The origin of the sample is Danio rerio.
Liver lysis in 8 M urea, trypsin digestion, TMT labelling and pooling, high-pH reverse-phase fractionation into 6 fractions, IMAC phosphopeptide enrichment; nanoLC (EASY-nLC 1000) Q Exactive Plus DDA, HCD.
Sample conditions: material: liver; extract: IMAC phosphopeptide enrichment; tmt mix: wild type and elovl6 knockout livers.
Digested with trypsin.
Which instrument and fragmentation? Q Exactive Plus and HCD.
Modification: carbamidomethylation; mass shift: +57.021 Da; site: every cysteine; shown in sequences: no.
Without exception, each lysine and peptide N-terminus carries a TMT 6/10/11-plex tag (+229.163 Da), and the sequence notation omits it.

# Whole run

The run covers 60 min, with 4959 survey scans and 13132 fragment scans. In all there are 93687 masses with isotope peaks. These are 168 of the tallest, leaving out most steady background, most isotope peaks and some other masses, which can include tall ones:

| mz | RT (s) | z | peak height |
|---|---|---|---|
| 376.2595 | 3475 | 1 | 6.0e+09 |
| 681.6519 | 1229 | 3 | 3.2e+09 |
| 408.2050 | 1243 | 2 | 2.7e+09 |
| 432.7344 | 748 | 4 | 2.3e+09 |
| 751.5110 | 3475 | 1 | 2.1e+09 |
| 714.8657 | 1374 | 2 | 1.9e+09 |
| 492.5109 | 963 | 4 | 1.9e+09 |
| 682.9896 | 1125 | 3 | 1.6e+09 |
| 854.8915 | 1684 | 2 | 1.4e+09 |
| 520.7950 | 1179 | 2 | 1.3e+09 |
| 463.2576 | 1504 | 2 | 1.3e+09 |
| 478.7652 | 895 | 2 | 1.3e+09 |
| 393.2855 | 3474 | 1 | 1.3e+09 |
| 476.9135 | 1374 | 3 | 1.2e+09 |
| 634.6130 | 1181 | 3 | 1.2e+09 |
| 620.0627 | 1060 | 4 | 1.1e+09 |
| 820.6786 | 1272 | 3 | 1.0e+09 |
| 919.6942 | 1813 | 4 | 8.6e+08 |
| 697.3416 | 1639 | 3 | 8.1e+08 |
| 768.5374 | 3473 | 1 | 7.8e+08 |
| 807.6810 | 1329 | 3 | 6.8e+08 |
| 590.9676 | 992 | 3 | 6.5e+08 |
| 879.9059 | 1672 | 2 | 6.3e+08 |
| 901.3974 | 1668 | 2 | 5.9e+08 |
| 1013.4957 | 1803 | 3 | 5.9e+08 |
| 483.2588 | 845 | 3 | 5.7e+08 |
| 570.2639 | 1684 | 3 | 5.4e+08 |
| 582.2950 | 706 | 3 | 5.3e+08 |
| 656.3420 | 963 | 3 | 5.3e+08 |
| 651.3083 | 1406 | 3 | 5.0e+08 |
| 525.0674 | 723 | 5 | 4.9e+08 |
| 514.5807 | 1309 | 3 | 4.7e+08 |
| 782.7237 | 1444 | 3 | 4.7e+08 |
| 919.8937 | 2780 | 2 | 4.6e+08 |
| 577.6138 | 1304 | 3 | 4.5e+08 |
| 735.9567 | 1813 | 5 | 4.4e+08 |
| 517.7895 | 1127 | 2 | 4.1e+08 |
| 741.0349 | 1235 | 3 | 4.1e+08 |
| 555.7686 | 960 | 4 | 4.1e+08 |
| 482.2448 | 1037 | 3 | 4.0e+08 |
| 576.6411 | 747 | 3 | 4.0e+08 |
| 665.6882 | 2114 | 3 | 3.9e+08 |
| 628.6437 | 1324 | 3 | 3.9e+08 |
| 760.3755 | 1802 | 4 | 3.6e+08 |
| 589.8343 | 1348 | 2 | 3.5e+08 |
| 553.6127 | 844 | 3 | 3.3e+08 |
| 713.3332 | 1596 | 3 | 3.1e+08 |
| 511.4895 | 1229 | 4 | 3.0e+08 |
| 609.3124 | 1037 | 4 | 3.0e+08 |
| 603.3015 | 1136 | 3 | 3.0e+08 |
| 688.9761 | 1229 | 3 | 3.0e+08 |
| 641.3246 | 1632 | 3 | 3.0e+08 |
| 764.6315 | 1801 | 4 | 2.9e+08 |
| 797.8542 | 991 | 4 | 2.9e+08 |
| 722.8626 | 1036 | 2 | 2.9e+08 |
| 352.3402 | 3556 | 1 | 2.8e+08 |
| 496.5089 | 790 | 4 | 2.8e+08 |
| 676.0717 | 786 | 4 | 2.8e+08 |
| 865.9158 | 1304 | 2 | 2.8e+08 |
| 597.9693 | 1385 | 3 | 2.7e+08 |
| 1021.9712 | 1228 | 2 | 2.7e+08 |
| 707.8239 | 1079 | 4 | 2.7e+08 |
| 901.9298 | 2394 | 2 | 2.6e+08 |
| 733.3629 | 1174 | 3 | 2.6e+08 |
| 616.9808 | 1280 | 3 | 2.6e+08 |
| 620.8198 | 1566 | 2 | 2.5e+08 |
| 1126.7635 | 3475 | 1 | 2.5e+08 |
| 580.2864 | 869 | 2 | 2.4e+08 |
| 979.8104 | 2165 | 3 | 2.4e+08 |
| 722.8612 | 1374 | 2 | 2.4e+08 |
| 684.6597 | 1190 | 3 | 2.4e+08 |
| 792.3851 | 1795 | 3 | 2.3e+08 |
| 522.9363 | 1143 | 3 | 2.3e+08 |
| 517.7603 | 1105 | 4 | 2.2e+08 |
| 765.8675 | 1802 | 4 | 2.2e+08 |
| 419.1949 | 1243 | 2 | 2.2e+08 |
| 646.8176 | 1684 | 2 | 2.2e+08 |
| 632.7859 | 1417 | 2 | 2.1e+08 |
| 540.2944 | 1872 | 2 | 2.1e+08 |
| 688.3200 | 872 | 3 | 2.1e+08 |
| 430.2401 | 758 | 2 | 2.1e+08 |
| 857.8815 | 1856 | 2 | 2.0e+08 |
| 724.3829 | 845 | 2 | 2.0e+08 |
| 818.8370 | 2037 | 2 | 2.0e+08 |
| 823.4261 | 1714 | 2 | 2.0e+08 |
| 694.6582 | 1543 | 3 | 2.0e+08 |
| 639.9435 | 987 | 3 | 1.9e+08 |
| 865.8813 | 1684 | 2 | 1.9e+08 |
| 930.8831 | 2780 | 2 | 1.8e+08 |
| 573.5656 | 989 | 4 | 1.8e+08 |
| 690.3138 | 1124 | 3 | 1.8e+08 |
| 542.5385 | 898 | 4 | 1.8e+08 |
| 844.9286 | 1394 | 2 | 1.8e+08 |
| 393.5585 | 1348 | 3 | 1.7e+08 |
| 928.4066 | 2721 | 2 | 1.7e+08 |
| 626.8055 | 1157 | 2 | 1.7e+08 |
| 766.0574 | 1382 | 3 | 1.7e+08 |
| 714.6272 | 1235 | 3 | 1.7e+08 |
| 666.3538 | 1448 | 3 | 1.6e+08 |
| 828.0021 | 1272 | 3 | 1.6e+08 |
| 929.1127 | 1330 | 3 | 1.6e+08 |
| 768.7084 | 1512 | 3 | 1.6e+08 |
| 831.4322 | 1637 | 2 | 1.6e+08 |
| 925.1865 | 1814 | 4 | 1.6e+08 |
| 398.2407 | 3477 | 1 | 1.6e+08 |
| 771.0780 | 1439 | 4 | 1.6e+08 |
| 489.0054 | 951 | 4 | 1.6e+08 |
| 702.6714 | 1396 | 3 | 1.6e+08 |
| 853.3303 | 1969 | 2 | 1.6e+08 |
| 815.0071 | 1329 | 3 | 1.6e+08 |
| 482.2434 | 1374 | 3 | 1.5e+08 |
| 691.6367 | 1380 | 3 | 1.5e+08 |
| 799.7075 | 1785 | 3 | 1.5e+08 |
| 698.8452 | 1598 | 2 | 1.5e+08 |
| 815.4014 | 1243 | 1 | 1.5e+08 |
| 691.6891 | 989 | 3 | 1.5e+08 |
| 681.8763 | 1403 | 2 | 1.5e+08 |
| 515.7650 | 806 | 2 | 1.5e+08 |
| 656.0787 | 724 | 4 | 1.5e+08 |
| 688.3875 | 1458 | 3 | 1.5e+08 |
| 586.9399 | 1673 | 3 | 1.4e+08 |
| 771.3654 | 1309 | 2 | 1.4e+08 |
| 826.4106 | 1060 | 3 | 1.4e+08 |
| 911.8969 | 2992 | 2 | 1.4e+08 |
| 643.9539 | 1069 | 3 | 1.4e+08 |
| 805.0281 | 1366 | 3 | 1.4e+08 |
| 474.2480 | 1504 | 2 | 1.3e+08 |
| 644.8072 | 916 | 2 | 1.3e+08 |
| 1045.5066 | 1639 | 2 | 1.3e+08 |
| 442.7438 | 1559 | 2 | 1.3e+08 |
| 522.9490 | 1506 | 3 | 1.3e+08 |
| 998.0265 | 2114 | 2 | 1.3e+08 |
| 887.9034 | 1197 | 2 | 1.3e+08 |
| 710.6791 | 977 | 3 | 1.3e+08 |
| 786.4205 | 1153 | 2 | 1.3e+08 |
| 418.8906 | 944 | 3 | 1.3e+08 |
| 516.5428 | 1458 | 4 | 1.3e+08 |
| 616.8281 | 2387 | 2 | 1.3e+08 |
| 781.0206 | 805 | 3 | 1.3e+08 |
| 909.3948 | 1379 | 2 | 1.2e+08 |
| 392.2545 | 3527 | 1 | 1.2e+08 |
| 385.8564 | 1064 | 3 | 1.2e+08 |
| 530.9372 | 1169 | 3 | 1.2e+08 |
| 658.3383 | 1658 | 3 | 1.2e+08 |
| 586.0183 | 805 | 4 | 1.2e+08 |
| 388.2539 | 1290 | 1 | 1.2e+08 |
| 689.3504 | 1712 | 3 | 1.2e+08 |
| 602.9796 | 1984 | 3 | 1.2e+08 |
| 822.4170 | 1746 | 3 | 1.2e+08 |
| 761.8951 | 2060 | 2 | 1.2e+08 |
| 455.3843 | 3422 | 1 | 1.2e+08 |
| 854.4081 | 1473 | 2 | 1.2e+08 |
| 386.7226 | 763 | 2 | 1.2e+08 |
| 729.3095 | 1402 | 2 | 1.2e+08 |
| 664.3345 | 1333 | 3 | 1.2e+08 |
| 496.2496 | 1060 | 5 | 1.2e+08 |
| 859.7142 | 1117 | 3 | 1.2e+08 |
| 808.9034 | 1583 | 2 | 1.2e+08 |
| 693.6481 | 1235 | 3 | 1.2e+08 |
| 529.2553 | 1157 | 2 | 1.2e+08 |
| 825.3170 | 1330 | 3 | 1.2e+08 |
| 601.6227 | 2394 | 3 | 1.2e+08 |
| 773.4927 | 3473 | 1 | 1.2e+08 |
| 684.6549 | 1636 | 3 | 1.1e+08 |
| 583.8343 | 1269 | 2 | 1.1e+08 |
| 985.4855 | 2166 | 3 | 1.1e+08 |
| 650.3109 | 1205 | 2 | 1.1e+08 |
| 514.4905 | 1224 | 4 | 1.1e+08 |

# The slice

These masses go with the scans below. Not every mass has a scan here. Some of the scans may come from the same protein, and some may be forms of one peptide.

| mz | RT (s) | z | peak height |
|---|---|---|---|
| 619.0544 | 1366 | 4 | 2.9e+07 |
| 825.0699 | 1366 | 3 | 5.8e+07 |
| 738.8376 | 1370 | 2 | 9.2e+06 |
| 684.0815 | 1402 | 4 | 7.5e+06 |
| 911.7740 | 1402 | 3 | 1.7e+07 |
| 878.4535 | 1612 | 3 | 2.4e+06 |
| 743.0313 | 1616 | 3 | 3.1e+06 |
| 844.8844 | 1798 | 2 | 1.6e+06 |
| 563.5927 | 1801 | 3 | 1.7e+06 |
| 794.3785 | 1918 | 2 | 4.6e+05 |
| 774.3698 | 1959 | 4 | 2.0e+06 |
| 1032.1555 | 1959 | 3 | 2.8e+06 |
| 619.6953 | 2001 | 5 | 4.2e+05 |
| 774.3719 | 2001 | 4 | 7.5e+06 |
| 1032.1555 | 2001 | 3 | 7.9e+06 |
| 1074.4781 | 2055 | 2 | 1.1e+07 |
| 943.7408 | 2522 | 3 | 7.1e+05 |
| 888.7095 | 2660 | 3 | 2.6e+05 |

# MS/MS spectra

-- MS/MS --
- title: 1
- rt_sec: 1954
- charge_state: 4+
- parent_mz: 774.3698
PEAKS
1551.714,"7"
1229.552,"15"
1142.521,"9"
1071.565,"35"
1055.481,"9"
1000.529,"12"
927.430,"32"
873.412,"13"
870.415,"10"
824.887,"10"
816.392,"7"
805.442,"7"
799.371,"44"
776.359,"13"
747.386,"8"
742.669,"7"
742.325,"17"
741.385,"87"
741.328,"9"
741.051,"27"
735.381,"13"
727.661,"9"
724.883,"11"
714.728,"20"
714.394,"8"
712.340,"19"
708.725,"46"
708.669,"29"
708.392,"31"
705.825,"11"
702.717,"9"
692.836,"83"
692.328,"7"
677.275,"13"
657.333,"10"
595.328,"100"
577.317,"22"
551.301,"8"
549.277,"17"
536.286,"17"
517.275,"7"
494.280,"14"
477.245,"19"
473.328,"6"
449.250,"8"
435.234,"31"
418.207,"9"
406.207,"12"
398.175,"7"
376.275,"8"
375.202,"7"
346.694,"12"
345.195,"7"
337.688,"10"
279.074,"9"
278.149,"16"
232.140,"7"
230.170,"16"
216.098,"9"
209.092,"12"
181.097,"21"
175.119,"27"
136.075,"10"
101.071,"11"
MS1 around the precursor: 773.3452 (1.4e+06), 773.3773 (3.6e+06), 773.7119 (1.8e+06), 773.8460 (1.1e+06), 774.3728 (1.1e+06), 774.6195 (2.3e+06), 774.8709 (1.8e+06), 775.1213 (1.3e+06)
Fragment annotation:
- Imm-Q, 101.07
- Imm-Y, 136.08
- y1+, 175.12
- cleaved tag, 230.17
- int. PPPN, 406.21
- y3-NH3+, 418.21
- y3+, 435.23
- int. PPPNA, 477.25
- b2+, 494.28
- int. PPPPQ, 517.28
- y4+, 549.28
- b3-H2O+, 577.32
- b3+, 595.33
- y5+, 712.34
- y13++, 776.36
- y6+, 799.37
- y14++, 824.89
- y15++, 873.41
- y7+, 927.43
- b7+, 1000.53
- y8+, 1055.48
- b8+, 1071.57
- y9+, 1142.52
- y10+, 1229.55
- y13+, 1551.71
Sequences that fit:
1. TYTPPPNAPT(+79.97)PPPPQSSQQSYNPYR, high, 99%
From: SEC23-interacting protein (sec23ip, Q08BR7)

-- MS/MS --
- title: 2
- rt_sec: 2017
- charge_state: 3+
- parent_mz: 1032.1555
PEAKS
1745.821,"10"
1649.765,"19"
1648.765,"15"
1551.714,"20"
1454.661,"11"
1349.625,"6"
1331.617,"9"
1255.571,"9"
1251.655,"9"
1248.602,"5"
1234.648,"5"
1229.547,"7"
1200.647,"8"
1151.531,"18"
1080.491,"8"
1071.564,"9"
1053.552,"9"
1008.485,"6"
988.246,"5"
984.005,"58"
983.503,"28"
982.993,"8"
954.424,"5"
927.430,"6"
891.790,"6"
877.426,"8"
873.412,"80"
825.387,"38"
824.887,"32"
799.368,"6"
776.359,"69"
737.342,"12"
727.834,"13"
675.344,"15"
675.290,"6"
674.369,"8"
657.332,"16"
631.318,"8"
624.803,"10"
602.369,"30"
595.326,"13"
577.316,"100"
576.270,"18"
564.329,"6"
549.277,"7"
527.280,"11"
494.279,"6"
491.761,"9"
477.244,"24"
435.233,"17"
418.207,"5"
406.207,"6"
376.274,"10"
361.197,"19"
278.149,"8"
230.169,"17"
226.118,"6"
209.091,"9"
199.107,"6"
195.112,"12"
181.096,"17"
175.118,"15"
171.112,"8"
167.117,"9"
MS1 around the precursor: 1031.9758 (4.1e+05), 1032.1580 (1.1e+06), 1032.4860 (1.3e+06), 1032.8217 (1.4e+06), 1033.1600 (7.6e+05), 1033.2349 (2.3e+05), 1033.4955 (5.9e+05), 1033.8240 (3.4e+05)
Same neutral mass as scan 1, in a different charge state. A modification may sit on another residue here, which would move the fragments between the two sites. The peaks in common include scan 1's y4+, y6+, y7+, y10+, y13+, y13++, y14++ and y15++.
Fragment annotation:
- int. PP-CO, 167.12
- int. PT-CO, 171.11
- y1+, 175.12
- int. PT-H2O, 181.10
- int. PP, 195.11
- int. PT, 199.11
- int. PQ, 226.12
- cleaved tag, 230.17
- int. PPPN, 406.21
- y3-NH3+, 418.21
- y3+, 435.23
- int. PPPNA, 477.24
- b2+, 494.28
- y4+, 549.28
- b3-H3PO4+, 577.32
- b4-H3PO4+, 674.37
- b3+, 675.29
- y12++, 727.83
- y13++, 776.36
- y6+, 799.37
- y14++, 824.89
- y14++ 13C, 825.39
- y15++, 873.41
- y7+, 927.43
- b8-H3PO4+, 1053.55
- b7+, 1080.49
- b8+, 1151.53
- y10+, 1229.55
- b10-H3PO4+, 1251.66
- b10-H2O+, 1331.62
- b10+, 1349.63
- y12+, 1454.66
- y13+, 1551.71
- y14+, 1648.77
- y14+ 13C, 1649.77
- y15+, 1745.82
Sequences that fit:
1. TYT(+79.97)PPPNAPTPPPPQSSQQSYNPYR, high, 98%
From: SEC23-interacting protein (sec23ip, Q08BR7)

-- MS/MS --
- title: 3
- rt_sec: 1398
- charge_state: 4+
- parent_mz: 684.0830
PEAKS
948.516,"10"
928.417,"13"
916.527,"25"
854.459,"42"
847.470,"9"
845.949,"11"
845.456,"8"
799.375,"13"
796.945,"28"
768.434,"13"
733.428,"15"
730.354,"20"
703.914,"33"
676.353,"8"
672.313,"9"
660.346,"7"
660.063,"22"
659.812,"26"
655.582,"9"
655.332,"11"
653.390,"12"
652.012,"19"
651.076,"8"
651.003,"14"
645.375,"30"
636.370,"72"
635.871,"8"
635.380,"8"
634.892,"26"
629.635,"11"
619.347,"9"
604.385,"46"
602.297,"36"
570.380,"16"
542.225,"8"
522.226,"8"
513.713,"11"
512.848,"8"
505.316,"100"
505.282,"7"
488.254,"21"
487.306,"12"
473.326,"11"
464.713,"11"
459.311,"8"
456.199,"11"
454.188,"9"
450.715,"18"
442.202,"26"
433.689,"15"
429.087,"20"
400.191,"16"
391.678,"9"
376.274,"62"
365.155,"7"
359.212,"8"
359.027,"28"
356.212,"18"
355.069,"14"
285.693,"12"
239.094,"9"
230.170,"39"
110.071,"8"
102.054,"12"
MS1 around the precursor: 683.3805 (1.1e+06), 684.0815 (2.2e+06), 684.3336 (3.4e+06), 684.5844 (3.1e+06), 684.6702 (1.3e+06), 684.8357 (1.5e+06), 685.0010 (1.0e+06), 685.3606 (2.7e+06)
Fragment annotation:
- Imm-E, 102.05
- cleaved tag, 230.17
- b1+, 359.21
- y1+, 376.27
- int. TK, 459.31
- y2-H2O+, 487.31
- b2+, 488.25
- y2+, 505.32
- b3+, 602.30
- y3+, 604.39
- int. GETK, 645.38
- y7++, 653.39
- y8++, 703.91
- b4+, 730.35
- y4+, 733.43
- y9++, 768.43
- y10++, 796.95
- b5-H3PO4+, 799.38
- y11-H2O++, 845.46
- y11-NH3++, 845.95
- y5+, 847.47
- y11++, 854.46
- b6-H3PO4+, 928.42
- y6+, 948.52
Sequences that fit:
1. EENQS(+79.97)EN(+0.98)GETKTNEVEK, fairly high, 85%
2. another sequence or form, very low, 15%
From: High mobility group nucleosomal binding domain 7 isoform X1 (hmgn7, E9QI01)

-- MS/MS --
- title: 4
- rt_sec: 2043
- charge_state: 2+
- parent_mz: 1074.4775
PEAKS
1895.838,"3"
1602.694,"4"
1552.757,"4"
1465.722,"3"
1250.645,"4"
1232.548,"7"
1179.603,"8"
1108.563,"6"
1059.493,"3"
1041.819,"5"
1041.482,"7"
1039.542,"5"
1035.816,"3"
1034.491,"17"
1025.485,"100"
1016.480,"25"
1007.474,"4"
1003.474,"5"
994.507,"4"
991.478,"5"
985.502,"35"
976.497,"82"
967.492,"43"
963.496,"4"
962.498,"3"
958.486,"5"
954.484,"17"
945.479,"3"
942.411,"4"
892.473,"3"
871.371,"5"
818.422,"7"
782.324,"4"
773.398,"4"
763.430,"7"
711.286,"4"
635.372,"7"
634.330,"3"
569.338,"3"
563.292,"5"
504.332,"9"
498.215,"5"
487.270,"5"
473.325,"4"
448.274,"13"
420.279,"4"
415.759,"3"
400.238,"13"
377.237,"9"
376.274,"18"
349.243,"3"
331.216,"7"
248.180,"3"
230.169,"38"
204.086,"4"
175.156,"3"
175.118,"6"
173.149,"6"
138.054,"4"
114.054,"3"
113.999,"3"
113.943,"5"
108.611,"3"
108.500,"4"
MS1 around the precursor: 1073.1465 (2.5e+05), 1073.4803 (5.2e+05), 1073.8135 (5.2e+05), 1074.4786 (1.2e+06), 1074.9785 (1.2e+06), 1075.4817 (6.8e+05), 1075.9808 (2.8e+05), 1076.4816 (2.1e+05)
Fragment annotation: none
Sequences that fit: none found

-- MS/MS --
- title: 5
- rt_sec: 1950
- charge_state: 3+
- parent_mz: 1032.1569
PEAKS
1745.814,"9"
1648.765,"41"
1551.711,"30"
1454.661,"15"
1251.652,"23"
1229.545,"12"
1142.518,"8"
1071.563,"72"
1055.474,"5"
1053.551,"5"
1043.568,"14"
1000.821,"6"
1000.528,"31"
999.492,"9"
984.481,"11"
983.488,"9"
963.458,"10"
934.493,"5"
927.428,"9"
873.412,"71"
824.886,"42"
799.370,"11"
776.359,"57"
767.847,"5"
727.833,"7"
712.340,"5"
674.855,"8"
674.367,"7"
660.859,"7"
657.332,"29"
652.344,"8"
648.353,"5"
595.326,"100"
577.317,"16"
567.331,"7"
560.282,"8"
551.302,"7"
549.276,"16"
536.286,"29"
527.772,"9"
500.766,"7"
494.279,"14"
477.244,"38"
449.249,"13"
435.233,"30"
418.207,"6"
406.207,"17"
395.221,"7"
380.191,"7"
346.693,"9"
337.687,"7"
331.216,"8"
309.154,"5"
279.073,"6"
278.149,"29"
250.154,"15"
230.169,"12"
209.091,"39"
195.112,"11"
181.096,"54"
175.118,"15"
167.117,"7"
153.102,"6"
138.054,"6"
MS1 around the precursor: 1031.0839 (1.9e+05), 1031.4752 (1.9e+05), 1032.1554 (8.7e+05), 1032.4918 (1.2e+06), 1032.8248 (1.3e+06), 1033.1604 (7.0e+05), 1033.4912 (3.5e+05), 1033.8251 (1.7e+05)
The same neutral mass as scan 1, at another charge and at about the same time. The peaks in common include scan 1's y6+, y7+, y9+, y10+, y13+, y13++, y14++ and y15++.
Fragment annotation:
- int. PP-CO, 167.12
- y1+, 175.12
- int. PP, 195.11
- cleaved tag, 230.17
- int. PT(+79.97), 279.07
- int. PPN, 309.15
- b1+, 331.22
- int. PPNA, 380.19
- int. PPPN, 406.21
- y3-NH3+, 418.21
- y3+, 435.23
- int. PPPNA, 477.24
- b2+, 494.28
- y4+, 549.28
- a3+, 567.33
- b3-H2O+, 577.32
- b3+, 595.33
- b4-H2O+, 674.37
- y5+, 712.34
- y12++, 727.83
- y13-NH3++, 767.85
- y13++, 776.36
- y6+, 799.37
- y14++, 824.89
- y15++, 873.41
- y7+, 927.43
- y17-H3PO4++, 963.46
- precursor-H3PO4+++, 999.49
- b7+, 1000.53
- a8+, 1043.57
- b8-H2O+, 1053.55
- b8+, 1071.56
- y9+, 1142.52
- y10+, 1229.55
- b10-H3PO4+, 1251.65
- y12+, 1454.66
- y13+, 1551.71
- y14+, 1648.77
- y15+, 1745.81
Sequences that fit:
1. TYTPPPNAPT(+79.97)PPPPQSSQQSYNPYR, high, 99%
From: SEC23-interacting protein (sec23ip, Q08BR7)

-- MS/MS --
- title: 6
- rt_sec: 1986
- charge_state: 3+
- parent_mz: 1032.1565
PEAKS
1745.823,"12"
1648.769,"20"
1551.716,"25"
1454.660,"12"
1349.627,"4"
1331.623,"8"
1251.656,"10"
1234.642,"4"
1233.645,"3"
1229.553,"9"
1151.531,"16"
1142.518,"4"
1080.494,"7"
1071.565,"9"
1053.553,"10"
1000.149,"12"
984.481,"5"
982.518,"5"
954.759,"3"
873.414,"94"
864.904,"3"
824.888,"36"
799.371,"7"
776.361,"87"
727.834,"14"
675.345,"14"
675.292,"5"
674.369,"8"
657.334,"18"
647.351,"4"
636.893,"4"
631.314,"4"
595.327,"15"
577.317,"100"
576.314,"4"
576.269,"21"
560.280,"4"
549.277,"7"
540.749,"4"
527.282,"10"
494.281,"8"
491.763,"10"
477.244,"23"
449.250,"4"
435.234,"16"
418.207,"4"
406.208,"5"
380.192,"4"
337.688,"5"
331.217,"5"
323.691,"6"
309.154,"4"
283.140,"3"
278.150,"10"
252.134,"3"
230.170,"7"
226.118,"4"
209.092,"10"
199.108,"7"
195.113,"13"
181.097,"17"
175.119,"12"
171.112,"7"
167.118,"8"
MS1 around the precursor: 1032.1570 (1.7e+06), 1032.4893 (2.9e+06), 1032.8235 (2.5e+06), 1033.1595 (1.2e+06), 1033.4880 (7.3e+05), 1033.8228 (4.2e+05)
The same precursor as scan 5. A modification may sit on another residue here, which would move the fragments between the two sites. Recurring here: scan 5's y12+, y12++, y13+, y13++, y14+, y14++, y15+ and y15++.
Fragment annotation:
- int. PP-CO, 167.12
- int. PT-CO, 171.11
- y1+, 175.12
- int. PT-H2O, 181.10
- int. PP, 195.11
- int. PT, 199.11
- int. PQ, 226.12
- cleaved tag, 230.17
- int. PNA, 283.14
- int. PPN, 309.15
- b1+, 331.22
- int. PPNA, 380.19
- int. PPPN, 406.21
- y3-NH3+, 418.21
- y3+, 435.23
- int. PPPNA, 477.24
- b2+, 494.28
- y4+, 549.28
- b3-H3PO4+, 577.32
- b4-H3PO4+, 674.37
- b3+, 675.29
- y12++, 727.83
- y13++, 776.36
- y6+, 799.37
- y14++, 824.89
- y15-NH3++, 864.90
- y15++, 873.41
- b7-H3PO4+, 982.52
- b8-H3PO4+, 1053.55
- b7+, 1080.49
- y9+, 1142.52
- b8+, 1151.53
- y10+, 1229.55
- b10-H3PO4+, 1251.66
- b10-H2O+, 1331.62
- b10+, 1349.63
- y12+, 1454.66
- y13+, 1551.72
- y14+, 1648.77
- y15+, 1745.82
Sequences that fit:
1. TYT(+79.97)PPPNAPTPPPPQSSQQSYNPYR, high, 99%
From: SEC23-interacting protein (sec23ip, Q08BR7)

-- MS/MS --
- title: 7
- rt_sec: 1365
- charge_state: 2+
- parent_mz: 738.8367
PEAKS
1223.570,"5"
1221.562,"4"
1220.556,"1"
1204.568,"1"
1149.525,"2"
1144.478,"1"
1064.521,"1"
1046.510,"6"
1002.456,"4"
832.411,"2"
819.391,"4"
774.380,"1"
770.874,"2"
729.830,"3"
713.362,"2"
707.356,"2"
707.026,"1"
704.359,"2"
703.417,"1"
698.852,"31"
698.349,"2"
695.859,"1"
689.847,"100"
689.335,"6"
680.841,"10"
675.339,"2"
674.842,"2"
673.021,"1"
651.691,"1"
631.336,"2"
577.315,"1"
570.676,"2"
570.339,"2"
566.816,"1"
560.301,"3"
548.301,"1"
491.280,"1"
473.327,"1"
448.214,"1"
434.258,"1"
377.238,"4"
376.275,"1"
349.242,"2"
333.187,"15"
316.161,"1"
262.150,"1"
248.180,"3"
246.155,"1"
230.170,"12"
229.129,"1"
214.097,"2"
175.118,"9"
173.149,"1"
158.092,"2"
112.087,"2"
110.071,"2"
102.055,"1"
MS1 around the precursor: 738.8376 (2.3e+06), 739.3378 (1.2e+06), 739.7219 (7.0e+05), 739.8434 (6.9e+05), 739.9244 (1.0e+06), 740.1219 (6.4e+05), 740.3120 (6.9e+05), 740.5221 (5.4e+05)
Fragment annotation:
- Imm-R-NH3, 112.09
- y1-NH3+, 158.09
- y1+, 175.12
- y2-NH3+, 229.13
- cleaved tag, 230.17
- y2+, 246.16
- y3-NH3+, 316.16
- y3+, 333.19
- a1+, 349.24
- b1+, 377.24
- b2+, 434.26
- y4+, 448.21
- b3+, 491.28
- b4-H3PO4+, 560.30
- y6+, 675.34
- precursor-H3PO4++, 689.85
- b6-H3PO4+, 704.36
- precursor-H2O++, 729.83
- y8+, 819.39
- b7-H3PO4+, 832.41
- y11-H3PO4+, 1002.46
- b9-H3PO4+, 1046.51
- b9+, 1144.48
- b11-H3PO4+, 1204.57
Sequences that fit:
1. FGGS(+79.97)GSQVDSAR, high, 98%
From: 26S proteasome non-ATPase regulatory subunit 2 (psmd2, Q6PHK7)

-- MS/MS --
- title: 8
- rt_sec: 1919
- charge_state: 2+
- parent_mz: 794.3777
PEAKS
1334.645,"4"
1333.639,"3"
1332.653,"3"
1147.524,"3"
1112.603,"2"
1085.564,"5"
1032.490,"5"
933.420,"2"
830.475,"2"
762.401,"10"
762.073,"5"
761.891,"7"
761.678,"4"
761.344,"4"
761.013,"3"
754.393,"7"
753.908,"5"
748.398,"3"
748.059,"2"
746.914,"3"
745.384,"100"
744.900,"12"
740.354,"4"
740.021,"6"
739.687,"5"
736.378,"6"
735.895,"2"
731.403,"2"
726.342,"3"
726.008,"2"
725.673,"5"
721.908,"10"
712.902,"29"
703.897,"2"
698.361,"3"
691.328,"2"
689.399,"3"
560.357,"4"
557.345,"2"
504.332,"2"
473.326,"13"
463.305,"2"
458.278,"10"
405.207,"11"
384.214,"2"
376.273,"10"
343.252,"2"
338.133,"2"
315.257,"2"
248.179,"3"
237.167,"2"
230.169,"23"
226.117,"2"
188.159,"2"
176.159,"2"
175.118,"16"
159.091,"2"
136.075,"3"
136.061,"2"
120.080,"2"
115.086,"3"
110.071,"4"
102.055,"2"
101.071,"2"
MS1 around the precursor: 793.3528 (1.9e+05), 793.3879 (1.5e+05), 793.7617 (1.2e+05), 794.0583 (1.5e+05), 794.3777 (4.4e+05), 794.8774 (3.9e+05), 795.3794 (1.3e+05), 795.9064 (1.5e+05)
Fragment annotation:
- Imm-E, 102.06
- y1+, 175.12
- cleaved tag, 230.17
- a1+, 315.26
- b1+, 343.25
- y3+, 405.21
- b2+, 458.28
- b3+, 557.35
- b5+, 731.40
- precursor-H3PO4++, 745.38
- b6+, 830.48
- y9-H3PO4+, 933.42
- y10-H3PO4+, 1032.49
- b9-H3PO4+, 1085.56
- y11-H3PO4+, 1147.52
Sequences that fit:
1. LDVSSVAS(+79.97)DTER, fairly high, 95%
From: LPS-responsive vesicle-trafficking, beach and anchor-containing (lrba, A0ACD6B7R2)

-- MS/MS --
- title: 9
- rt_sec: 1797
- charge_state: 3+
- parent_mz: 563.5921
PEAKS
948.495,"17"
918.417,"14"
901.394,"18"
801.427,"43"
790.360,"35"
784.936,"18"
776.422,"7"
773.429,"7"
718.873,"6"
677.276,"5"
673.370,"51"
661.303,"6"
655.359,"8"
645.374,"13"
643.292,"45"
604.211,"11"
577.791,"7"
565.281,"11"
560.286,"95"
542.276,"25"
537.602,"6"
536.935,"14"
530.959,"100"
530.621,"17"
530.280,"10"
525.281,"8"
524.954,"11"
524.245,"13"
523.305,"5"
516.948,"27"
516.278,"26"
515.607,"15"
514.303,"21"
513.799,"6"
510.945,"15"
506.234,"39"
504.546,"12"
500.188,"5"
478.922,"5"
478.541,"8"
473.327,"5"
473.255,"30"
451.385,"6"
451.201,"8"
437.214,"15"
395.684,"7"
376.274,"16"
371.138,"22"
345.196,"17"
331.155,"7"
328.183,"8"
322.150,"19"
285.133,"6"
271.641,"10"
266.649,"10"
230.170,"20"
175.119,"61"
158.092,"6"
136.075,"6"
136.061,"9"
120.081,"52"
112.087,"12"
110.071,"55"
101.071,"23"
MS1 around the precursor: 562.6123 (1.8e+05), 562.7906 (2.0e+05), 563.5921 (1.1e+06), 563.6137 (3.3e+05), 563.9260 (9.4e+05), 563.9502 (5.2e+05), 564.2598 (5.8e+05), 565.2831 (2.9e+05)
Fragment annotation:
- Imm-Q, 101.07
- Imm-H, 110.07
- Imm-R-NH3, 112.09
- Imm-F, 120.08
- y1-NH3+, 158.09
- y1+, 175.12
- cleaved tag, 230.17
- int. FH, 285.13
- y5-H3PO4++, 322.15
- b1+, 345.20
- y5++, 371.14
- y6-H3PO4++, 395.68
- y3+, 437.21
- b2+, 473.26
- y7-NH3++, 500.19
- y4-H3PO4+, 506.23
- b3-H2O+, 542.28
- b3+, 560.29
- b8-H3PO4++, 577.79
- y4+, 604.21
- y5-H3PO4+, 643.29
- a4+, 645.37
- b4-H2O+, 655.36
- b4+, 673.37
- a5+, 773.43
- y6-H3PO4+, 790.36
- b5+, 801.43
- y7-H3PO4+, 918.42
- b6+, 948.50
Sequences that fit:
1. DQSIQFHS(+79.97)FDR, high, 99%
From: LPS-responsive vesicle-trafficking, beach and anchor-containing (lrba, A0ACD6B7R2)

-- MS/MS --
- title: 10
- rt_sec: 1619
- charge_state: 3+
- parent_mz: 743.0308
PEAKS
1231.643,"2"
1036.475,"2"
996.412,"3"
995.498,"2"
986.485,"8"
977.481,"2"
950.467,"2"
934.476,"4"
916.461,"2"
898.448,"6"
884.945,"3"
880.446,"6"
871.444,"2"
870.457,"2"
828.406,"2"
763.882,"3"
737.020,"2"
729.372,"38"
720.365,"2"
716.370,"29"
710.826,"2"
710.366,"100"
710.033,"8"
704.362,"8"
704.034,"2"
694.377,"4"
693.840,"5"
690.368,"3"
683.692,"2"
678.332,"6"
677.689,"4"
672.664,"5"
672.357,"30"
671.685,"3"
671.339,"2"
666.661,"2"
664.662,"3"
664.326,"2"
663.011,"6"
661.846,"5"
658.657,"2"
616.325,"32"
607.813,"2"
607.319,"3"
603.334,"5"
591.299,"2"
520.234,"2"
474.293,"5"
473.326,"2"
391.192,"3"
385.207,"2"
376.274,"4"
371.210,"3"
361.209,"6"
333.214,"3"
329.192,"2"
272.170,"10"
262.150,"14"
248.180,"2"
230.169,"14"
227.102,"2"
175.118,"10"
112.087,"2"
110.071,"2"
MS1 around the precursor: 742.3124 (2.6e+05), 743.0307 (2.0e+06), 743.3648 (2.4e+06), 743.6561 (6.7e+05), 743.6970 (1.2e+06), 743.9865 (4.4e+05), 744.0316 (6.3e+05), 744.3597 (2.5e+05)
Fragment annotation:
- Imm-R-NH3, 112.09
- y1+, 175.12
- int. PE, 227.10
- cleaved tag, 230.17
- y2+, 262.15
- a1+, 333.21
- b1+, 361.21
- y3+, 391.19
- b2+, 474.29
- y4+, 520.23
- b3+, 603.33
- y8-H2O++, 607.32
- y8-NH3++, 607.81
- y8++, 616.33
- b4-H3PO4+, 672.36
- precursor-H3PO4+++, 710.37
- y10-H2O++, 720.37
- y10++, 729.37
- precursor-H2O+++, 737.02
- y11-H3PO4++, 763.88
- y12-H3PO4++, 828.41
- y13-H3PO4++, 884.95
- b6-H3PO4+, 898.45
- b12-H3PO4++, 934.48
- b7-H3PO4+, 995.50
- y8+, 1231.64
Sequences that fit:
1. MLES(+79.97)PEPQKEEESR, high, 99%
From: SEC23-interacting protein (sec23ip, Q08BR7)

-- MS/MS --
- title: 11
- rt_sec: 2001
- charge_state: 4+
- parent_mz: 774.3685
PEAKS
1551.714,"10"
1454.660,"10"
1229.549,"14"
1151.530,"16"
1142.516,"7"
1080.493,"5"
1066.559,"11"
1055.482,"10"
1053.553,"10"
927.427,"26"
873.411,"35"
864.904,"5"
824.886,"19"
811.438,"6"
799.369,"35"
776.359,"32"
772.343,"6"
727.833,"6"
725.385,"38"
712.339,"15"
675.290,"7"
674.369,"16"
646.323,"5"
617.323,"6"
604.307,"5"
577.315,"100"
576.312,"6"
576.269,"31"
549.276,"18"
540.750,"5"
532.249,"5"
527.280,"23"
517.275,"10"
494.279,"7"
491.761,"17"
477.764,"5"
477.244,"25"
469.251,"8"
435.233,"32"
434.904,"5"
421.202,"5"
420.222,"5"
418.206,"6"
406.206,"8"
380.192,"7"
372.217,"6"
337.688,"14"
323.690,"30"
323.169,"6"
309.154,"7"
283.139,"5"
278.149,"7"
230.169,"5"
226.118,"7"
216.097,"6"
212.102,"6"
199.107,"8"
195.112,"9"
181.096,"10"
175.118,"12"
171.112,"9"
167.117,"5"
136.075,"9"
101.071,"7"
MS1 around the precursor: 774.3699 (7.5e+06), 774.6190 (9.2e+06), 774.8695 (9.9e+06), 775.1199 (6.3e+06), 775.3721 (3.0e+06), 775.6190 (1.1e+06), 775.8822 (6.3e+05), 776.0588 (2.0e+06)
Same neutral mass as scan 2, at another charge and at about the same time. The peaks in common include scan 2's y7+, y10+, y12+, y12++, y13+, y13++, y14++ and y15++.
Fragment annotation:
- Imm-Q, 101.07
- Imm-Y, 136.08
- int. PP-CO, 167.12
- int. PT-CO, 171.11
- y1+, 175.12
- int. PT-H2O, 181.10
- int. PP, 195.11
- int. PT, 199.11
- int. PN, 212.10
- int. QS, 216.10
- int. PQ, 226.12
- cleaved tag, 230.17
- int. PNA, 283.14
- int. PPN, 309.15
- int. PPQ, 323.17
- int. PPNA, 380.19
- int. PPPN, 406.21
- y3-NH3+, 418.21
- int. PPPQ, 420.22
- y3+, 435.23
- int. PPPNA, 477.24
- b2+, 494.28
- int. PPPPQ, 517.28
- y4-NH3+, 532.25
- y4+, 549.28
- b3-H3PO4+, 577.32
- int. PPPPQS, 604.31
- b4-H3PO4+, 674.37
- b3+, 675.29
- y5+, 712.34
- y12++, 727.83
- b4+, 772.34
- y13++, 776.36
- y6+, 799.37
- y14++, 824.89
- y15-NH3++, 864.90
- y15++, 873.41
- y7+, 927.43
- b8-H3PO4+, 1053.55
- y8+, 1055.48
- b7+, 1080.49
- y9+, 1142.52
- b8+, 1151.53
- y10+, 1229.55
- y12+, 1454.66
- y13+, 1551.71
Sequences that fit:
1. TYT(+79.97)PPPNAPTPPPPQSSQQSYNPYR, fairly high, 95%
From: SEC23-interacting protein (sec23ip, Q08BR7)

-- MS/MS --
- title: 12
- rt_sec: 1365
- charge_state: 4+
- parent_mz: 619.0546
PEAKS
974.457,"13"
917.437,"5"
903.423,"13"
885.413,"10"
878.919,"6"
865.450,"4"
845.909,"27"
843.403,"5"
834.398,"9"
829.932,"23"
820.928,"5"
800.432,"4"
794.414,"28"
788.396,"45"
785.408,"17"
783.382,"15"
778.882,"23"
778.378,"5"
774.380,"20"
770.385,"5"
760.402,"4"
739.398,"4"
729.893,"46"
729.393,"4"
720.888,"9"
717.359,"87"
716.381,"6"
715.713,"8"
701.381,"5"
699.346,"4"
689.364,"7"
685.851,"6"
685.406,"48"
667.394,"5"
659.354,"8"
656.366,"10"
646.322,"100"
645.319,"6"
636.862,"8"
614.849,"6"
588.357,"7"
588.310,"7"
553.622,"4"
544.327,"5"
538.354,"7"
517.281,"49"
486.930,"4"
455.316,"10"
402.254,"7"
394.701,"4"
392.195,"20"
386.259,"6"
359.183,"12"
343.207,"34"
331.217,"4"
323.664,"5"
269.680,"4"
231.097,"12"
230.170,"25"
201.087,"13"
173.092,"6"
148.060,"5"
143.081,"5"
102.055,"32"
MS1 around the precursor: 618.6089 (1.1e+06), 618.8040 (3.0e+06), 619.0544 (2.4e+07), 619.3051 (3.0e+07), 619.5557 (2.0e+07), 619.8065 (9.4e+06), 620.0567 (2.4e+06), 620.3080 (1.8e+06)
Fragment annotation:
- Imm-E, 102.06
- int. AA, 143.08
- y1+, 148.06
- int. EA-CO, 173.09
- int. EA, 201.09
- cleaved tag, 230.17
- y2-H3PO4+, 231.10
- b1+, 331.22
- y4-H3PO4++, 343.21
- y4++, 392.20
- b2+, 402.25
- int. PK, 455.32
- b3+, 517.28
- int. GEK, 544.33
- y3-H3PO4+, 588.36
- y7-H3PO4++, 636.86
- b4+, 646.32
- int. GEKD, 659.35
- y4-H3PO4+, 685.41
- y7++, 685.85
- a5+, 689.36
- b5-H2O+, 699.35
- y8-H3PO4++, 701.38
- b14+++, 715.71
- b5+, 717.36
- y9-H3PO4++, 729.89
- a6+, 760.40
- b6-H2O+, 770.39
- y9++, 778.88
- y4+, 783.38
- b6+, 788.40
- y10-H3PO4++, 794.41
- y5-H3PO4+, 800.43
- y11-H3PO4++, 829.93
- y10-H2O++, 834.40
- y10++, 843.40
- b12++, 845.91
- y12-H3PO4++, 865.45
- y11++, 878.92
- b7+, 917.44
- b8+, 974.46
Sequences that fit:
1. TADEAAEGEKDDPKT(+79.97)E, high, 99%
From: High mobility group nucleosomal binding domain 7 isoform X1 (hmgn7, E9QI01)

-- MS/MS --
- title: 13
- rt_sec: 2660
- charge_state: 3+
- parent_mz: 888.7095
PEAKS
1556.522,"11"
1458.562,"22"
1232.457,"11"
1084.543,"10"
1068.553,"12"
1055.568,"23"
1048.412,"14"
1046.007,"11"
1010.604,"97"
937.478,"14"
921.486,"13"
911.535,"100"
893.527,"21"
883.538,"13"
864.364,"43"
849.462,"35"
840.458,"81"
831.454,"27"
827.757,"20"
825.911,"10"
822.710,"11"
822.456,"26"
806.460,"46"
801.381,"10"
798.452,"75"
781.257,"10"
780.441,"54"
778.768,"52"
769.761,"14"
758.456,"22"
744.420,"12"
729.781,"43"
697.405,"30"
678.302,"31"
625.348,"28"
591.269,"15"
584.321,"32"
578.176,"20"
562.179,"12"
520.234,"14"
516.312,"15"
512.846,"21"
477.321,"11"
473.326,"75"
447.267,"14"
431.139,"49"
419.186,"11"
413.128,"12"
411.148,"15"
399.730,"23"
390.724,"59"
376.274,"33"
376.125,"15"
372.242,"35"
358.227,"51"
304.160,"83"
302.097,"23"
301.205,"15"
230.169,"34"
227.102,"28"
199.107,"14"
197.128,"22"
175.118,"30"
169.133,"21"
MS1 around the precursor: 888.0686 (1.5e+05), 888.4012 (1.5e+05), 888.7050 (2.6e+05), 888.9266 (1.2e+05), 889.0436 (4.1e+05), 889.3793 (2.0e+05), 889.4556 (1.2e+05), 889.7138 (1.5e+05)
Fragment annotation:
- int. VP-CO, 169.13
- y1+, 175.12
- int. VP, 197.13
- int. PE-CO, 199.11
- int. PE, 227.10
- cleaved tag, 230.17
- int. DGE, 302.10
- y2+, 304.16
- b1+, 358.23
- y3+, 419.19
- y4+, 520.23
- b3+, 584.32
- y5+, 591.27
- y6+, 678.30
- b4+, 697.41
- y14-H3PO4++, 778.77
- b5-H2O+, 780.44
- b5+, 798.45
- y14++, 827.76
- y8+, 864.36
- a6+, 883.54
- b6-H2O+, 893.53
- b6+, 911.54
- b7+, 1010.60
- y10-H3PO4+, 1048.41
- y14-H3PO4+, 1556.52
Sequences that fit:
1. QPEITLVPES(+79.97)DS(+79.97)DGESATDER, high, 99%
From: Mediator of DNA damage checkpoint protein 1 (mdc1, A0A8N7T6W3)

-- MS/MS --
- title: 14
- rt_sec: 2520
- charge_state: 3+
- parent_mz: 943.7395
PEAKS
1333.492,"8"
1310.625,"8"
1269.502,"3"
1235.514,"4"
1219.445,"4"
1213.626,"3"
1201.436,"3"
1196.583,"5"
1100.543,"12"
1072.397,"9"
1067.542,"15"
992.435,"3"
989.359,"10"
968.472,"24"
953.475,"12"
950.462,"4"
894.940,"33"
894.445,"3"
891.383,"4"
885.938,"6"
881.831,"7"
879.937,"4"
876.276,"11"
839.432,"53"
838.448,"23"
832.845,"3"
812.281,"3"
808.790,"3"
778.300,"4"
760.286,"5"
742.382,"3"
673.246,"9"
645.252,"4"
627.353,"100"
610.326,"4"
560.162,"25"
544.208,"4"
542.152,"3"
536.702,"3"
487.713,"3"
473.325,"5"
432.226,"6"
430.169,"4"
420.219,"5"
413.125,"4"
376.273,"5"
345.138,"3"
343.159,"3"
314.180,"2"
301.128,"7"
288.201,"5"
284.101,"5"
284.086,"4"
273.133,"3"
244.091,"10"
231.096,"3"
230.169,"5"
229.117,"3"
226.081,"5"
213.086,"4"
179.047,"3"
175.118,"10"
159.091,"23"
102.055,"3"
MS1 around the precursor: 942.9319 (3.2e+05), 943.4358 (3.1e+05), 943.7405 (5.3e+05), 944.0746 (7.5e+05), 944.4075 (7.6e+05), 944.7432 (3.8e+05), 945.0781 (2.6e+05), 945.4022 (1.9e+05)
Fragment annotation:
- Imm-E, 102.06
- Imm-W, 159.09
- y1+, 175.12
- int. PD, 213.09
- int. EN-H2O, 226.08
- int. DL, 229.12
- cleaved tag, 230.17
- int. TE, 231.10
- int. EN, 244.09
- int. NW-CO, 273.13
- y2+, 288.20
- int. NW, 301.13
- y5++, 314.18
- int. NEV, 343.16
- int. TEN, 345.14
- y7++, 420.22
- int. ENW, 430.17
- int. ENWN, 544.21
- y5-NH3+, 610.33
- y5+, 627.35
- y6+, 742.38
- b5-H3PO4+, 778.30
- b5-CH4SO+, 812.28
- y7+, 839.43
- b5+, 876.28
- b6-H3PO4+, 891.38
- y8-H2O+, 950.46
- y8+, 968.47
- b6+, 989.36
- b7-H3PO4+, 992.44
- y9+, 1067.54
- b7-H2O+, 1072.40
- y10+, 1196.58
- b8-H2O+, 1201.44
- b8+, 1219.45
- b9-H3PO4+, 1235.51
- b9-CH4SO+, 1269.50
- y11+, 1310.63
- b9+, 1333.49
Sequences that fit:
1. M(+15.99)S(+79.97)CGDLTENWNEVEPDPNQLR, high, 99%
From: Homogentisate 1,2-dioxygenase (hgd, Q6P2V4)

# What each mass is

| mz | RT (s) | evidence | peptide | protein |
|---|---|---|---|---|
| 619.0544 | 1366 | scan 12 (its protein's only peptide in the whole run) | TADEAAEGEKDDPKT(+79.97)E | hmgn7 (rests on one peptide) |
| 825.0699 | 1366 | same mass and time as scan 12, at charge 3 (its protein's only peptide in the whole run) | TADEAAEGEKDDPKT(+79.97)E | hmgn7 (rests on one peptide) |
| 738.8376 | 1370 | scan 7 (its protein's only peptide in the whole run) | FGGS(+79.97)GSQVDSAR | psmd2 (rests on one peptide) |
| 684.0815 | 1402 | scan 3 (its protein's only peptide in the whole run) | EENQS(+79.97)EN(+0.98)GETKTNEVEK | hmgn7 (rests on one peptide) |
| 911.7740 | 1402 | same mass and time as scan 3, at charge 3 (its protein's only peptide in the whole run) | EENQS(+79.97)EN(+0.98)GETKTNEVEK | hmgn7 (rests on one peptide) |
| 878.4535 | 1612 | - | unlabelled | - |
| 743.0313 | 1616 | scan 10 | MLES(+79.97)PEPQKEEESR | sec23ip |
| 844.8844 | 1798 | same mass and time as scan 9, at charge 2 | DQSIQFHS(+79.97)FDR | lrba |
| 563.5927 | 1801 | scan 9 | DQSIQFHS(+79.97)FDR | lrba |
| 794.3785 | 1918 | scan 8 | LDVSSVAS(+79.97)DTER | lrba |
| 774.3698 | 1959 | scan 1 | TYTPPPNAPT(+79.97)PPPPQSSQQSYNPYR | sec23ip |
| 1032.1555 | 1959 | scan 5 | TYTPPPNAPT(+79.97)PPPPQSSQQSYNPYR | sec23ip |
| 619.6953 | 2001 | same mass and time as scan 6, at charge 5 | TYT(+79.97)PPPNAPTPPPPQSSQQSYNPYR | sec23ip |
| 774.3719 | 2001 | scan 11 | TYT(+79.97)PPPNAPTPPPPQSSQQSYNPYR | sec23ip |
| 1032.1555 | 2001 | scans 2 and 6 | TYT(+79.97)PPPNAPTPPPPQSSQQSYNPYR | sec23ip |
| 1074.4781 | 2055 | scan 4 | unlabelled | - |
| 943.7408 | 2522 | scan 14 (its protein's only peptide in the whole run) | M(+15.99)S(+79.97)CGDLTENWNEVEPDPNQLR | hgd (rests on one peptide) |
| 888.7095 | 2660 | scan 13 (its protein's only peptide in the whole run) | QPEITLVPES(+79.97)DS(+79.97)DGESATDER | mdc1 (rests on one peptide) |

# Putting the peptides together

- Scans 1, 2, 5, 6, 10 and 11: 2 peptides of SEC23-interacting protein (sec23ip, Q08BR7). These scans cover residues 140-164 and 900-913 of its 977 residues.
- Scans 3 and 12: 2 peptides of High mobility group nucleosomal binding domain 7 isoform X1 (hmgn7, E9QI01). These scans cover residues 75-107 of its 107 residues.
- Scans 8 and 9: 2 peptides of LPS-responsive vesicle-trafficking, beach and anchor-containing (lrba, A0ACD6B7R2). These scans cover residues 1292-1303 and 1710-1720 of its 2861 residues.